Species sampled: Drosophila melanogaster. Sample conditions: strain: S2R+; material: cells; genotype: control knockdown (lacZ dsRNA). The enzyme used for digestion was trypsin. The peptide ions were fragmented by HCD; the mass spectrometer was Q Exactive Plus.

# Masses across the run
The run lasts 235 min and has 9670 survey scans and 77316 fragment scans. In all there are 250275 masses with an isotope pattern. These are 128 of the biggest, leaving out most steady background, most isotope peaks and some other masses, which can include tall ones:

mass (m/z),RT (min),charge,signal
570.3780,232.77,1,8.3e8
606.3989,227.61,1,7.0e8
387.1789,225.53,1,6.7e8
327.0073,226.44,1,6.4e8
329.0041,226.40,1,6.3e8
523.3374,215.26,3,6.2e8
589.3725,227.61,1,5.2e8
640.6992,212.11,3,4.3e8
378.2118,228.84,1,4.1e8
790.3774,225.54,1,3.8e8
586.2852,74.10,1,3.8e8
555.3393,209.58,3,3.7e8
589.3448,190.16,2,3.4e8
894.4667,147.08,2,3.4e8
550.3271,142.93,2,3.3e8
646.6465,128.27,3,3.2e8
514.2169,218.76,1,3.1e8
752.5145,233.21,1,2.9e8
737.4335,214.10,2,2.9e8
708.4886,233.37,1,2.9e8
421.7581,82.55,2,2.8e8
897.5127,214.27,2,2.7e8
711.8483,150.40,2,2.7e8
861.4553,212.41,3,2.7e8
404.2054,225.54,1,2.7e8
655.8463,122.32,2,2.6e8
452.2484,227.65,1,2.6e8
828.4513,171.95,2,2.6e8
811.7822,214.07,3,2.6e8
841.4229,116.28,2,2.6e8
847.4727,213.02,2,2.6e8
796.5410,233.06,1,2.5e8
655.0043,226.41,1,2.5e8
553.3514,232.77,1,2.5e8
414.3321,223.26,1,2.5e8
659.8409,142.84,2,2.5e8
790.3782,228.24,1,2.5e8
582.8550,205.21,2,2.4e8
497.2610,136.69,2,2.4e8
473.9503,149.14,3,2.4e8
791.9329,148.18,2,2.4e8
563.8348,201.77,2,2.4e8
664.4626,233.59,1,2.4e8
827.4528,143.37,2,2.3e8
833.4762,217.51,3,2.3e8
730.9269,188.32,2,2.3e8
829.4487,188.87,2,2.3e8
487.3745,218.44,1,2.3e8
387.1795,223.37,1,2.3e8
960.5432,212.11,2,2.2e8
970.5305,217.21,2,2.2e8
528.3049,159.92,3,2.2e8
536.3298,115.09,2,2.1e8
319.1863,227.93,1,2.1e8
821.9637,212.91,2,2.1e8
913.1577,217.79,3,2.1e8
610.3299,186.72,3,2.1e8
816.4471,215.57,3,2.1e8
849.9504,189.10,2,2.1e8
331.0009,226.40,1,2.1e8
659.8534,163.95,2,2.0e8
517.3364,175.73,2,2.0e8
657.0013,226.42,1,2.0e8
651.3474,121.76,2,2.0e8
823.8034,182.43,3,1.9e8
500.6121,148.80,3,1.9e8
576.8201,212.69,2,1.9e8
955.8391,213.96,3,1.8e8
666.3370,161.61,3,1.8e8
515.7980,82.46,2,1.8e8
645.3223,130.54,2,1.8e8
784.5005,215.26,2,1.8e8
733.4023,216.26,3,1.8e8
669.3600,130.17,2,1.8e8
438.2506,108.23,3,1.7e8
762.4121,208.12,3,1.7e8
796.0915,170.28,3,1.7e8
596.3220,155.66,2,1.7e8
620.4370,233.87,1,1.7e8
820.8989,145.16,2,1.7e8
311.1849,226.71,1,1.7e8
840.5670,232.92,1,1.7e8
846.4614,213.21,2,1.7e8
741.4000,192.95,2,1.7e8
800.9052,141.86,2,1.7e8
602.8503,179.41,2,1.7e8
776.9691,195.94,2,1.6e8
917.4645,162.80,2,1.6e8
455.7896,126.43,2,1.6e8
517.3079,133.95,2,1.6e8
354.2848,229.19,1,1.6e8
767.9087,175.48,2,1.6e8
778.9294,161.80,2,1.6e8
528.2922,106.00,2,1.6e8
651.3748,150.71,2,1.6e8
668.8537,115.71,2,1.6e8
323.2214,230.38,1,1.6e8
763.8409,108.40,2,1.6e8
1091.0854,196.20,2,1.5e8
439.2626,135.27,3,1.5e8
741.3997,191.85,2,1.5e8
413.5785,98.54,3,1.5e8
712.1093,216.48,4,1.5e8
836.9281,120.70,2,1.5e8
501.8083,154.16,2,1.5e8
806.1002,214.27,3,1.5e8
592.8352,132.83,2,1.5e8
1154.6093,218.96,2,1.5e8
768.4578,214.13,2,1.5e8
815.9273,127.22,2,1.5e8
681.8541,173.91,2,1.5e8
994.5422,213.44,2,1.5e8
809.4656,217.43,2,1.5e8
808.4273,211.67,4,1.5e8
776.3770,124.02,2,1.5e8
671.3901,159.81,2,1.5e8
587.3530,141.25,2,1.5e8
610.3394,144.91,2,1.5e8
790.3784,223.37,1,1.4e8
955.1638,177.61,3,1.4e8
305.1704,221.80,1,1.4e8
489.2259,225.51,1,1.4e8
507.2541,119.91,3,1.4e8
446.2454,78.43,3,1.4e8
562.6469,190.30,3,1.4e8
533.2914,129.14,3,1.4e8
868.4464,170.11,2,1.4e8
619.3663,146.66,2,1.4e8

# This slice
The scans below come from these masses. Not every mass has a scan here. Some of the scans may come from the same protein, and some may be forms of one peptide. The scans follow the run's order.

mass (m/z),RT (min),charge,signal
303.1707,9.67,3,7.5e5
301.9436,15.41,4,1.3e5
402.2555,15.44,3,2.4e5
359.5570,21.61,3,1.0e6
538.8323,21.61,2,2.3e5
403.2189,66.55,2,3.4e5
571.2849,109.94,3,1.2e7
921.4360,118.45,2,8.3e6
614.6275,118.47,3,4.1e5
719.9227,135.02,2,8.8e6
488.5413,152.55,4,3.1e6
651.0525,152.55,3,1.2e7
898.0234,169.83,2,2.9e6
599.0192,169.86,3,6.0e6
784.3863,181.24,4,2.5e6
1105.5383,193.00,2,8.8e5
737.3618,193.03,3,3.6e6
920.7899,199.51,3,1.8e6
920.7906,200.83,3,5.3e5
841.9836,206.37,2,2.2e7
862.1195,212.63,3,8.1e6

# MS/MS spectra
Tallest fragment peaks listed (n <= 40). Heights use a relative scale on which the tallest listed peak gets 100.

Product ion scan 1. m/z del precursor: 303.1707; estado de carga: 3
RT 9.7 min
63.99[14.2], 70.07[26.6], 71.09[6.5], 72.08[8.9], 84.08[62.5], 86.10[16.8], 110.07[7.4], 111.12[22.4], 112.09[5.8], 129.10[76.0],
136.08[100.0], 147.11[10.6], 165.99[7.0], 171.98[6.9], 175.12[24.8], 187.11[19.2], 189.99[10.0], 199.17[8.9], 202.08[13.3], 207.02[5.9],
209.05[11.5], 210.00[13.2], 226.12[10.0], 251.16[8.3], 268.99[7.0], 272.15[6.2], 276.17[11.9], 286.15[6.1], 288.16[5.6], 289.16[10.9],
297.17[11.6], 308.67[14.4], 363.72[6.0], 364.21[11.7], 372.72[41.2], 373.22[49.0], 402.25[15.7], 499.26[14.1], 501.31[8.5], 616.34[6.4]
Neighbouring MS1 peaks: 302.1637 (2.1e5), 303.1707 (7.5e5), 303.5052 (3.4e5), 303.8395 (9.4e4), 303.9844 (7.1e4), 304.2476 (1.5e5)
Ions assigned: 175.12 y1; 276.17 y2; 373.22 y3; 187.11 y3^2+; 501.31 y4; 251.16 y4^2+; 616.34 y5; 308.67 y5^2+; 372.72 y6^2+; 363.72 y6-H2O^2+; 364.21 y6-NH3^2+; 297.17 prec-H2O^3+; 70.07 P immonium; 84.08 K-NH3 immonium; 112.09 R-NH3 immonium; 136.08 Y immonium
Suggested sequence: YKDKPTR
Certainty: 0.99

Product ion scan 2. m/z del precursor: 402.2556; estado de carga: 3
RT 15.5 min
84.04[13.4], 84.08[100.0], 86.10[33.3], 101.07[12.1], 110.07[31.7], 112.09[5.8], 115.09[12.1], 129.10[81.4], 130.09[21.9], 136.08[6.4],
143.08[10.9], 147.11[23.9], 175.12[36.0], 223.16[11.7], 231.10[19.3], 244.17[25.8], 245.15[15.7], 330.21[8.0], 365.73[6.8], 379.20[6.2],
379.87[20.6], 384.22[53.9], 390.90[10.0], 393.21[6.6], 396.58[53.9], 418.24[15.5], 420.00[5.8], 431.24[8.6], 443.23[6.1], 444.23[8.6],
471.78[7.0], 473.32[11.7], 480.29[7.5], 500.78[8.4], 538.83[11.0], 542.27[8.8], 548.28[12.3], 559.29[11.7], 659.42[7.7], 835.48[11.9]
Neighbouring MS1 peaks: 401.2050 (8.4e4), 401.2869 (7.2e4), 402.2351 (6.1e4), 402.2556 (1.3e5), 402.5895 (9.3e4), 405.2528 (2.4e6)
Ions assigned: 147.11 y1; 835.48 y8; 418.24 y8^2+; 538.83 y10^2+; 480.29 b9^2+; 129.10 y1-H2O; 130.09 y1-NH3; 471.78 b9-NH3^2+; 396.58 prec-NH3^3+; 84.04 Q-NH3 immonium; 84.08 K-NH3 immonium; 86.10 L/I immonium; 101.07 Q immonium; 110.07 H immonium
Suggested sequence: KLKPHQVAGVK
Certainty: 0.99

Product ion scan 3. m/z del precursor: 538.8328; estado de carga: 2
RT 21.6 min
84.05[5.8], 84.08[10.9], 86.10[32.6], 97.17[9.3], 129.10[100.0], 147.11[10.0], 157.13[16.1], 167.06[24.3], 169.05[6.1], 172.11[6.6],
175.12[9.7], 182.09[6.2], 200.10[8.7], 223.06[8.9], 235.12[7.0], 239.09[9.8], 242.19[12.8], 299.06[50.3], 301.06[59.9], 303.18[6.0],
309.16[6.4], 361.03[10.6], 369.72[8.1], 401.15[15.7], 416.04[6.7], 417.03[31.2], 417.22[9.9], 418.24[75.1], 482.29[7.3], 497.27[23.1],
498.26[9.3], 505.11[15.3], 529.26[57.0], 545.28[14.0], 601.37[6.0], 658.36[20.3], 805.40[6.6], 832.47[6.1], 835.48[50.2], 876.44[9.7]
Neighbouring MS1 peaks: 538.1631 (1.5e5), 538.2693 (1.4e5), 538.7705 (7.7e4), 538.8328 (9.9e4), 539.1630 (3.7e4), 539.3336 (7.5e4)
Compared with scan 2, this peptide measures about 128.09 Da lighter. The peaks in common include scan 2's y1, y8 and y8^2+.
Ions assigned: 147.11 y1; 601.37 y6; 369.72 y7^2+; 835.48 y8; 418.24 y8^2+; 482.29 y9^2+; 242.19 b2; 129.10 y1-H2O; 84.05 Q-NH3 immonium; 84.08 K-NH3 immonium; 86.10 L/I immonium
Suggested sequence: LKPHQVAGVK
Certainty: 0.90

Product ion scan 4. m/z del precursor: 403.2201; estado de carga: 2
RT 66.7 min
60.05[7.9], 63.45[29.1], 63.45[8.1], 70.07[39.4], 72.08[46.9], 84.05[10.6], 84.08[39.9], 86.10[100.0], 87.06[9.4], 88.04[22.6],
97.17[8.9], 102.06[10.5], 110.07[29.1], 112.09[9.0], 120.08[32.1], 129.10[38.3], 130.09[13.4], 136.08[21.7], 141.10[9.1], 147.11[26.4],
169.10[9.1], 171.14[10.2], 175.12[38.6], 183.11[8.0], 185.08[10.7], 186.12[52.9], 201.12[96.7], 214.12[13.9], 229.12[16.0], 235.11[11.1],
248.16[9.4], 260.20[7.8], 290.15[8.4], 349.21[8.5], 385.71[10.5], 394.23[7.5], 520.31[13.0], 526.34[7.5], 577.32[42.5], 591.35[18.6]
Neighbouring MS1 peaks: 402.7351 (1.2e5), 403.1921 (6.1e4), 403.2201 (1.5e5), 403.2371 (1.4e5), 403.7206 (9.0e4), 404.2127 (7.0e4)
Ions assigned: 147.11 y1; 248.16 y2; 349.21 y3; 577.32 y5; 229.12 b2; 129.10 y1-H2O; 130.09 y1-NH3; 88.04 a1; 201.12 a2; 84.08 K-NH3 immonium; 86.10 L/I immonium
Suggested sequence: DLDLTTK
Certainty: 0.65

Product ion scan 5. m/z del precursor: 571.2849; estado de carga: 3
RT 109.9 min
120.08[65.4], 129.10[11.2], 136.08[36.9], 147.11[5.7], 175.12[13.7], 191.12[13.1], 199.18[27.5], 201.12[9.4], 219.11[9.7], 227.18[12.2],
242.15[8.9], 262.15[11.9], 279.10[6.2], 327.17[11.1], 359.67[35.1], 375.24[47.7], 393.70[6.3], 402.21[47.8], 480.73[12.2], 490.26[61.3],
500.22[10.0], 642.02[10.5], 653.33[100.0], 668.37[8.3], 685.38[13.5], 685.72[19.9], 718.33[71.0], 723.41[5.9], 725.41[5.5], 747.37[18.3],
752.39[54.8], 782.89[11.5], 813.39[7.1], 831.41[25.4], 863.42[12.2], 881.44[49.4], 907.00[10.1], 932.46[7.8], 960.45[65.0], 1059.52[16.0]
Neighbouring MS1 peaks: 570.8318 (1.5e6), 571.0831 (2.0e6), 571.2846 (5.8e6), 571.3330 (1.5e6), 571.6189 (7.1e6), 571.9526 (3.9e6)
Ions assigned: 175.12 y1; 262.15 y2; 375.24 y3; 490.26 y4; 653.33 y5; 327.17 y5^2+; 752.39 y6; 881.44 y7; 747.37 y12^2+; 782.89 y13^2+; 219.11 b2; 718.33 b6; 359.67 b6^2+; 831.41 b7; 960.45 b8; 480.73 b8^2+; 1059.52 b9; 863.42 y7-H2O; 191.12 a2; 932.46 a8; 201.12 internal IS; 279.10 internal YD; 500.22 internal NRND; 120.08 F immonium; 136.08 Y immonium
Suggested sequence: FANRNDIEVYDISR
Certainty: 0.99

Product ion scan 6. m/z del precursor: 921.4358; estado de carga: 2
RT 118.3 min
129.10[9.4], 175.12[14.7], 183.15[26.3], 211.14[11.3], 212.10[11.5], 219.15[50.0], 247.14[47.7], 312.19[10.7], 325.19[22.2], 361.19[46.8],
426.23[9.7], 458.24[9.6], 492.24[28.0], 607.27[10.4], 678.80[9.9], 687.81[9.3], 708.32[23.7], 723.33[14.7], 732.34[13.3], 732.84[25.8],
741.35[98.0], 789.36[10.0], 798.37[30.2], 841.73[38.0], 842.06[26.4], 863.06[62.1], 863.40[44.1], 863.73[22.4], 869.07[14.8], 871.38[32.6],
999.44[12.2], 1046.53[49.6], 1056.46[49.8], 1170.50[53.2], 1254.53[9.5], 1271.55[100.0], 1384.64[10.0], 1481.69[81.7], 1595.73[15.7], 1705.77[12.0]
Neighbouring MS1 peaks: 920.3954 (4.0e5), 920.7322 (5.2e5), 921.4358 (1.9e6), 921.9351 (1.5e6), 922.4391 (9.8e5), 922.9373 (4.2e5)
Ions assigned: 175.12 y1; 492.24 y4; 607.27 y5; 708.32 y6; 871.38 y7; 999.44 y8; 1056.46 y9; 1170.50 y10; 1271.55 y11; 1384.64 y12; 1481.69 y13; 741.35 y13^2+; 1595.73 y14; 798.37 y14^2+; 247.14 b2; 361.19 b3; 458.24 b4; 1254.53 y11-NH3; 732.34 y13-H2O^2+; 732.84 y13-NH3^2+; 789.36 y14-H2O^2+; 219.15 a2; 183.15 internal PI-CO; 211.14 internal PI; 212.10 internal NP; 312.19 internal PIT; 325.19 internal NPI; 426.23 internal NPIT
Suggested sequence: FVNPITNGQYTDSTER
Certainty: 0.99

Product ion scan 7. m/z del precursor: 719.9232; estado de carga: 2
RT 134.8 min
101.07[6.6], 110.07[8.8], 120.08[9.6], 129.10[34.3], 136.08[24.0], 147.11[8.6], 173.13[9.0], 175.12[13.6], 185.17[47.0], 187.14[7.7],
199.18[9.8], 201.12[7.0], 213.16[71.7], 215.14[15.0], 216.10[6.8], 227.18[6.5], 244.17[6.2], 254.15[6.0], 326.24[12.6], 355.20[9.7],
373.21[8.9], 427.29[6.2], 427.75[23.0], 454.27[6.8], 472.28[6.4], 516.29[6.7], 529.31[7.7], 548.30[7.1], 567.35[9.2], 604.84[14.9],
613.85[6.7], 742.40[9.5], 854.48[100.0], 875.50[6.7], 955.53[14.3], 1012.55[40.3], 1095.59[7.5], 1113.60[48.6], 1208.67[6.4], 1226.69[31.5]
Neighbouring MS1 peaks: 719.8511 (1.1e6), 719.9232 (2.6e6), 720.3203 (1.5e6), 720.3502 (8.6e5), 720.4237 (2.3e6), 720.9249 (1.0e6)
Ions assigned: 175.12 y1; 516.29 y4; 854.48 y7; 427.75 y7^2+; 955.53 y8; 1012.55 y9; 1113.60 y10; 1226.69 y11; 613.85 y11^2+; 213.16 b2; 326.24 b3; 427.29 b4; 1095.59 y10-H2O; 548.30 y10-H2O^2+; 1208.67 y11-H2O; 604.84 y11-H2O^2+; 567.35 b6-H2O; 185.17 a2; 187.14 internal LT-CO; 215.14 internal LT; 373.21 internal LTGT; 101.07 Q immonium
Suggested sequence: IVLTGTPLQNNLR
Certainty: 0.99

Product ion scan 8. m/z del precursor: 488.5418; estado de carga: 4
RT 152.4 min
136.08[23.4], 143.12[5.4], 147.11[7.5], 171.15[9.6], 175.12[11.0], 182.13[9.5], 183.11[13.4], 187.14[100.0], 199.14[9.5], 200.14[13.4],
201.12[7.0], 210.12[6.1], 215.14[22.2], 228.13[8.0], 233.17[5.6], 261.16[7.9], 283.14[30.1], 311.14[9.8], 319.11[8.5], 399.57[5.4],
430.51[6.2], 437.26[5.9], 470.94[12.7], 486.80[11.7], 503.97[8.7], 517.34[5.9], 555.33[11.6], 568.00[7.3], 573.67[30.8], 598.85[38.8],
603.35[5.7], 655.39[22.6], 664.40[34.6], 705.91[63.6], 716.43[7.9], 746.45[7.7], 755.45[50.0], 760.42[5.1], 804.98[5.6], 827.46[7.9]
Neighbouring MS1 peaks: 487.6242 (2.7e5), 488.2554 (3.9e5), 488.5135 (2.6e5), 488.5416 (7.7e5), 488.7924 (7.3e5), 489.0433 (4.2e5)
Ions assigned: 175.12 y1; 486.80 y8^2+; 555.33 y9^2+; 598.85 y10^2+; 399.57 y10^3+; 655.39 y11^2+; 437.26 y11^3+; 705.91 y12^2+; 470.94 y12^3+; 755.45 y13^2+; 503.97 y13^3+; 804.98 y14^2+; 215.14 b2; 746.45 y13-H2O^2+; 187.14 a2; 171.15 internal VV-CO; 183.11 internal VT-H2O; 199.14 internal VV; 200.14 internal QV-CO; 201.12 internal VT; 228.13 internal QV
Suggested sequence: TLQVVTLSHTLLVNTRR
Certainty: 0.99

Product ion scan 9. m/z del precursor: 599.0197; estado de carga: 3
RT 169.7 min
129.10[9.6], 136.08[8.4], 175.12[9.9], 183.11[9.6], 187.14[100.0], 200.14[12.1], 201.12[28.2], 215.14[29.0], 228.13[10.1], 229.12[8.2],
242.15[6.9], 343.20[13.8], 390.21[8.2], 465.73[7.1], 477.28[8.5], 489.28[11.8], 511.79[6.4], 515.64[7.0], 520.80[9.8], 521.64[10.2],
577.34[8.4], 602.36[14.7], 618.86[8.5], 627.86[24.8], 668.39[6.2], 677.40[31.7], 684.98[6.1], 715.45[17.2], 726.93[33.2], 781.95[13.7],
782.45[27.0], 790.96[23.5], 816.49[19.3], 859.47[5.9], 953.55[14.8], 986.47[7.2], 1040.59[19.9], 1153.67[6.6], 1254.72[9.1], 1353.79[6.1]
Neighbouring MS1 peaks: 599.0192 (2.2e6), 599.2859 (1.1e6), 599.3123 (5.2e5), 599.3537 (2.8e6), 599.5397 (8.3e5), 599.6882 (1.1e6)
Against scan 8, this peptide measures about 156.10 Da lighter. Recurring here: scan 8's b2 and y1. Moved by the same mass, divided by the ion's charge: that scan's y9^2+ to 477.28 (y8^2+ here), y10^2+ to 520.80 (y9^2+ here), y11^2+ to 577.34 (y10^2+ here), y12^2+ to 627.86 (y11^2+ here), y13^2+ to 677.40 (y12^2+ here).
Ions assigned: 175.12 y1; 390.21 y3; 489.28 y4; 602.36 y5; 715.45 y6; 816.49 y7; 953.55 y8; 477.28 y8^2+; 1040.59 y9; 520.80 y9^2+; 1153.67 y10; 577.34 y10^2+; 1254.72 y11; 627.86 y11^2+; 1353.79 y12; 677.40 y12^2+; 726.93 y13^2+; 790.96 y14^2+; 215.14 b2; 343.20 b3; 511.79 y9-H2O^2+; 618.86 y11-H2O^2+; 668.39 y12-H2O^2+; 781.95 y14-H2O^2+; 782.45 y14-NH3^2+; 187.14 a2; 183.11 internal VT-H2O; 200.14 internal QV-CO; 201.12 internal VT; 228.13 internal QV; 242.15 internal LQ
Suggested sequence: TLQVVTLSHTLLVNTR
Certainty: 0.99

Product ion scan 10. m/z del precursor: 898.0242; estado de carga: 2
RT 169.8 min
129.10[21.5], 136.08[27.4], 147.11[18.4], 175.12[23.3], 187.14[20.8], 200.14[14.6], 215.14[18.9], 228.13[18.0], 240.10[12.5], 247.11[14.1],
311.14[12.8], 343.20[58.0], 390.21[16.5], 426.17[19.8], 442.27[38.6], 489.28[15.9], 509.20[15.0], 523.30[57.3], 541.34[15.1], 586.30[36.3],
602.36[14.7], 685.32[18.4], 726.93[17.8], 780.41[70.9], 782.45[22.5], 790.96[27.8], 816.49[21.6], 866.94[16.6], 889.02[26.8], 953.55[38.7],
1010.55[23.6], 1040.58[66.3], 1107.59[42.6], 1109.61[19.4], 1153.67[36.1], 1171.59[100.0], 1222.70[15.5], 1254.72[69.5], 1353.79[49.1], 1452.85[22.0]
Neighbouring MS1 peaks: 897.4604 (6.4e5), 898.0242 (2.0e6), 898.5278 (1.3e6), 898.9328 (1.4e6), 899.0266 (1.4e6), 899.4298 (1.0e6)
The same neutral mass as scan 9, in a different charge state and at about the same time. The peaks in common include scan 9's y7, y8, y9, y10, y11, y12, y13^2+ and y14^2+.
Ions assigned: 175.12 y1; 390.21 y3; 489.28 y4; 602.36 y5; 816.49 y7; 953.55 y8; 1040.58 y9; 1153.67 y10; 1254.72 y11; 1353.79 y12; 1452.85 y13; 726.93 y13^2+; 790.96 y14^2+; 215.14 b2; 343.20 b3; 442.27 b4; 541.34 b5; 782.45 y14-NH3^2+; 187.14 a2; 889.02 prec-H2O^2+; 200.14 internal QV-CO; 228.13 internal QV
Suggested sequence: TLQVVTLSHTLLVNTR
Certainty: 0.99

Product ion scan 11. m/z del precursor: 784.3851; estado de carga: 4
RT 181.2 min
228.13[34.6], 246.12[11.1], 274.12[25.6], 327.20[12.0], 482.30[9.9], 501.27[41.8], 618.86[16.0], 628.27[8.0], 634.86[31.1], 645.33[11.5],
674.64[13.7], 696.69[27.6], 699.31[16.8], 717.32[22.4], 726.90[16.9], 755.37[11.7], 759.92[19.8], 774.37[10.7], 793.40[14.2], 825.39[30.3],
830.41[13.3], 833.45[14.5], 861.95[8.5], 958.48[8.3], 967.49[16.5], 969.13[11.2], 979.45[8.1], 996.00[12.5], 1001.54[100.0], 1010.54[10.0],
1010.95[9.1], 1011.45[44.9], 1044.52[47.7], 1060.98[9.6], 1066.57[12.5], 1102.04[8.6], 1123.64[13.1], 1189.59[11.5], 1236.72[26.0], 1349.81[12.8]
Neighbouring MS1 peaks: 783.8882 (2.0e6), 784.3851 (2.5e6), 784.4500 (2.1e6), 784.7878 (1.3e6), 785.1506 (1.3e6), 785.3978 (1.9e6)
Ions assigned: 755.37 y12^2+; 967.49 y16^2+; 645.33 y16^3+; 996.00 y17^2+; 1044.52 y18^2+; 696.69 y18^3+; 1102.04 y19^2+; 717.32 b6; 830.41 b7; 958.48 y16-H2O^2+; 628.27 b5-H2O; 699.31 b6-H2O
Suggested sequence: EQLM[Oxidation]QALVDPGPDLVVC[Nethylmaleimide]DEGHLLKNEK selected as M+3
Certainty: 0.90

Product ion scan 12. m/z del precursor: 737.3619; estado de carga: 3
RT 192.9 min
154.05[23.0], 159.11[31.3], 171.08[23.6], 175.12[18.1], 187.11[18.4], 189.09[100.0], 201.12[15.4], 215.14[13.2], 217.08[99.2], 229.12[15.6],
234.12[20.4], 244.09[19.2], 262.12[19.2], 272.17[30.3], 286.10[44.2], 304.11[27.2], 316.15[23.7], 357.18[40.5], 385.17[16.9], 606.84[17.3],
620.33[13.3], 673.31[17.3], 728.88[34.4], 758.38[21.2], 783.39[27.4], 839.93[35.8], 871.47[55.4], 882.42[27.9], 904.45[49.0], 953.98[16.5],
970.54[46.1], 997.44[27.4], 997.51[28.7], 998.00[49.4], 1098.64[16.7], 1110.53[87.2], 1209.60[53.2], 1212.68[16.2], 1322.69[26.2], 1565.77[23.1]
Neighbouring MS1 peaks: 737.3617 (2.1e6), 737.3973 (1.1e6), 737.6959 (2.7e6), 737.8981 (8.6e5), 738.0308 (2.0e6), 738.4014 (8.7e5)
Ions assigned: 620.33 y5; 882.42 y7; 997.44 y8; 1110.53 y9; 1209.60 y10; 1322.69 y11; 1565.77 y13; 783.39 y13^2+; 839.93 y14^2+; 904.45 y15^2+; 953.98 y16^2+; 997.51 y17^2+; 217.08 b2; 304.11 b3; 286.10 b3-H2O; 385.17 b4-H2O; 189.09 a2; 159.11 internal SV-CO; 187.11 internal SV; 201.12 internal VE-CO; 229.12 internal VE; 244.09 internal NE; 316.15 internal ESV; 357.18 internal EIN; 998.00 y17^2+ 13C
Suggested sequence: SESVEINELVLDFDEESKK
Certainty: 0.99
Apparently also in the isolation window: NFNKVIEC[Nethylmaleimide]LLR (2+, m/z 737.40): 175.12 y1; 262.12 b2; 758.38 y5; 871.47 y6; 970.54 y7; 1098.64 y8; 1212.68 y9

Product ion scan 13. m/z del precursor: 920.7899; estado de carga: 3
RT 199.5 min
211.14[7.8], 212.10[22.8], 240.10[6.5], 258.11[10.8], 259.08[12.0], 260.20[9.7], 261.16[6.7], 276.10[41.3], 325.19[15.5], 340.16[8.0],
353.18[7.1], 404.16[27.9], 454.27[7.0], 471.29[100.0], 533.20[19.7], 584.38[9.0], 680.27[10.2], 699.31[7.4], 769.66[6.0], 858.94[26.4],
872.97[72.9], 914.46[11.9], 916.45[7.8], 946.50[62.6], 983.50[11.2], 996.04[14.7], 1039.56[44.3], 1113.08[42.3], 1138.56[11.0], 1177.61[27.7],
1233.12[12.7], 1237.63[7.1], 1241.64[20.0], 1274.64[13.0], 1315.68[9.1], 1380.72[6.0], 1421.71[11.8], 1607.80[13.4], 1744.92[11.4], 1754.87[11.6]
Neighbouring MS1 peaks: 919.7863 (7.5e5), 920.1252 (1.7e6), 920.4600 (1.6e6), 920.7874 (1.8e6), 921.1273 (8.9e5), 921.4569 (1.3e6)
Ions assigned: 260.20 y2; 1138.56 y9; 1237.63 y10; 858.94 y15^2+; 916.45 y16^2+; 258.11 b2; 240.10 b2-H2O; 353.18 b3-H2O; 699.31 b6-H2O
Suggested sequence: EQLM[Oxidation]QALVDPGPDLVVC[Nethylmaleimide]DEGHLLK
Certainty: 0.90
Apparently also in the isolation window: M[Oxidation]QQEFSVFPNSETVRDYVIPNLK (3+, m/z 919.79): 276.10 b2; 404.16 b3; 471.29 y4; 533.20 b4; 584.38 y5; 680.27 b5; 1744.92 y15

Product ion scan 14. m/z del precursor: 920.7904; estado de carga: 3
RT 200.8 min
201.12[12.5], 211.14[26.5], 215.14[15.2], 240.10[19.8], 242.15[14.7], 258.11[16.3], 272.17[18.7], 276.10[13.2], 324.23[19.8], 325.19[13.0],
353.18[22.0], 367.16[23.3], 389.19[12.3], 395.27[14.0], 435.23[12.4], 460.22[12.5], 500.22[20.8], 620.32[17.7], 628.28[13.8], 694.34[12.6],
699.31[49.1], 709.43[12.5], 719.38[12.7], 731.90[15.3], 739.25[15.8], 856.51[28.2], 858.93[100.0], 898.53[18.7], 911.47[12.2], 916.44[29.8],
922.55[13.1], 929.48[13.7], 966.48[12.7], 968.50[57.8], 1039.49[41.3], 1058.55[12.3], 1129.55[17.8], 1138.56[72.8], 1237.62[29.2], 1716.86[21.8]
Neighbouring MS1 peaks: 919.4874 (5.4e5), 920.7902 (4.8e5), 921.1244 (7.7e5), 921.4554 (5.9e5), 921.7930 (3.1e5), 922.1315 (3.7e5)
The same precursor as scan 13. Shared peaks include that scan's b2, y9, y10, y15^2+ and y16^2+.
Ions assigned: 1039.49 y8; 1138.56 y9; 1237.62 y10; 1716.86 y15; 858.93 y15^2+; 916.44 y16^2+; 258.11 b2; 929.48 b8; 240.10 b2-H2O; 353.18 b3-H2O; 500.22 b4-H2O; 628.28 b5-H2O; 699.31 b6-H2O; 911.47 b8-H2O; 242.15 internal QL; 276.10 internal M[Oxidation]Q; 367.16 internal DPGP; 389.19 internal QLM[Oxidation]; 460.22 internal LM[Oxidation]QA
Suggested sequence: EQLM[Oxidation]QALVDPGPDLVVC[Nethylmaleimide]DEGHLLK
Certainty: 0.90

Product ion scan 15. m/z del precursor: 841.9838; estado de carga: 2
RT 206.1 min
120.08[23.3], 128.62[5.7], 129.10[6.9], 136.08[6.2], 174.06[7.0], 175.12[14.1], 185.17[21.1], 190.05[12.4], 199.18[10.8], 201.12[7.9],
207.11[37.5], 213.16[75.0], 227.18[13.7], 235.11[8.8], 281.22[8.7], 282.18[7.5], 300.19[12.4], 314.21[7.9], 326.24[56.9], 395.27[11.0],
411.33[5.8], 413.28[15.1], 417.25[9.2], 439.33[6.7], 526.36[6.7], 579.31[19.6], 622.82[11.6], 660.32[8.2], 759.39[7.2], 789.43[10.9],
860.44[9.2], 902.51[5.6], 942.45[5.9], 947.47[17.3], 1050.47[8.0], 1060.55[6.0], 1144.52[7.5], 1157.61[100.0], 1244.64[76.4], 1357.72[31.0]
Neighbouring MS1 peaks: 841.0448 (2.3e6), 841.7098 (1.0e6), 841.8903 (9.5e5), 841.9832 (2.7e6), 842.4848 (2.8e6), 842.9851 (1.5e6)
Ions assigned: 175.12 y1; 660.32 y5; 759.39 y6; 860.44 y7; 947.47 y8; 1060.55 y9; 1157.61 y10; 579.31 y10^2+; 1244.64 y11; 622.82 y11^2+; 1357.72 y12; 213.16 b2; 326.24 b3; 439.33 b4; 526.36 b5; 185.17 a2; 411.33 a4; 199.18 internal LI-CO; 201.12 internal IS; 227.18 internal LI; 314.21 internal IIS
Suggested sequence: VLIISPLSTVNNWAR
Certainty: 0.99

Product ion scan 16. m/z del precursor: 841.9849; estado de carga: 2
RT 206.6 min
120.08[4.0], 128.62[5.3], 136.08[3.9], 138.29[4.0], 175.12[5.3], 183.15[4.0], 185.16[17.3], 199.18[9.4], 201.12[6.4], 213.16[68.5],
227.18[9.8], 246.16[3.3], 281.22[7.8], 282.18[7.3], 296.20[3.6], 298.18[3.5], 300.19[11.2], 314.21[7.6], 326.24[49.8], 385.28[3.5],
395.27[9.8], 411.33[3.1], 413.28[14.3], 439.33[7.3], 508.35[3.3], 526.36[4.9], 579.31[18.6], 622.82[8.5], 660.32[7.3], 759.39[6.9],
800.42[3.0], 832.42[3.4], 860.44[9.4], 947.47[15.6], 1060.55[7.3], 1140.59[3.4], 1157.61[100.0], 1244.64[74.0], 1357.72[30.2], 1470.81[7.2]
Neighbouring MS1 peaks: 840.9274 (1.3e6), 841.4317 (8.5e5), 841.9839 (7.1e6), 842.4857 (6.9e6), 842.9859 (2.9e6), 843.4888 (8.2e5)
The same precursor as scan 15 and at about the same time. Shared peaks include that scan's y7, y8, y9, y10, y10^2+, y11, y11^2+ and y12.
Ions assigned: 175.12 y1; 246.16 y2; 660.32 y5; 759.39 y6; 860.44 y7; 947.47 y8; 1060.55 y9; 1157.61 y10; 579.31 y10^2+; 1244.64 y11; 622.82 y11^2+; 1357.72 y12; 1470.81 y13; 213.16 b2; 326.24 b3; 439.33 b4; 526.36 b5; 1140.59 y10-NH3; 508.35 b5-H2O; 185.16 a2; 411.33 a4; 199.18 internal LI-CO; 201.12 internal IS; 227.18 internal LI; 296.20 internal IIS-H2O; 298.18 internal ISP; 314.21 internal IIS
Suggested sequence: VLIISPLSTVNNWAR
Certainty: 0.99

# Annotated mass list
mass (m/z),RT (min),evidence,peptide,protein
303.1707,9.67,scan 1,YKDKPTR,XNP
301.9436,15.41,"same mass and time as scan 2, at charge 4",KLKPHQVAGVK,XNP
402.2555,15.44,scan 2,KLKPHQVAGVK,XNP
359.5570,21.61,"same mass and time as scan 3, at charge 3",LKPHQVAGVK,XNP
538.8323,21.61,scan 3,LKPHQVAGVK,XNP
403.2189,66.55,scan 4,DLDLTTK (uncertain),"XNP, if the peptide is right"
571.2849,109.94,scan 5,FANRNDIEVYDISR,XNP
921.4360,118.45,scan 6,FVNPITNGQYTDSTER,XNP
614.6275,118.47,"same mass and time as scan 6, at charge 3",FVNPITNGQYTDSTER,XNP
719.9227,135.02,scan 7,IVLTGTPLQNNLR,XNP
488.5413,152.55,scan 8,TLQVVTLSHTLLVNTRR,XNP
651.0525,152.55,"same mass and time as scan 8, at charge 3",TLQVVTLSHTLLVNTRR,XNP
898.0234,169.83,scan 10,TLQVVTLSHTLLVNTR,XNP
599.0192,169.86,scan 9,TLQVVTLSHTLLVNTR,XNP
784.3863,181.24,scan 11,EQLM[Oxidation]QALVDPGPDLVVC[Nethylmaleimide]DEGHLLKNEK selected as M+3,XNP
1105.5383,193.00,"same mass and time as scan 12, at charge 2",SESVEINELVLDFDEESKK,XNP
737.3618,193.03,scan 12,SESVEINELVLDFDEESKK,XNP
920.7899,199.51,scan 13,EQLM[Oxidation]QALVDPGPDLVVC[Nethylmaleimide]DEGHLLK,XNP
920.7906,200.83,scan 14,EQLM[Oxidation]QALVDPGPDLVVC[Nethylmaleimide]DEGHLLK,XNP
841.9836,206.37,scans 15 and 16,VLIISPLSTVNNWAR,XNP
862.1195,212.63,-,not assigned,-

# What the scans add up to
- Scans 1, 2, 3, 5, 6, 7, 8, 9, 10, 11, 12, 13, 14, 15 and 16: 12 peptides of Transcriptional regulator ATRX homolog (XNP, Q9GQN5). These scans cover residues 424-442, 454-464, 496-512, 518-532, 540-560, 598-624, 640-652 and 676-691 of its 1311 residues. Scan 4 may belong here too.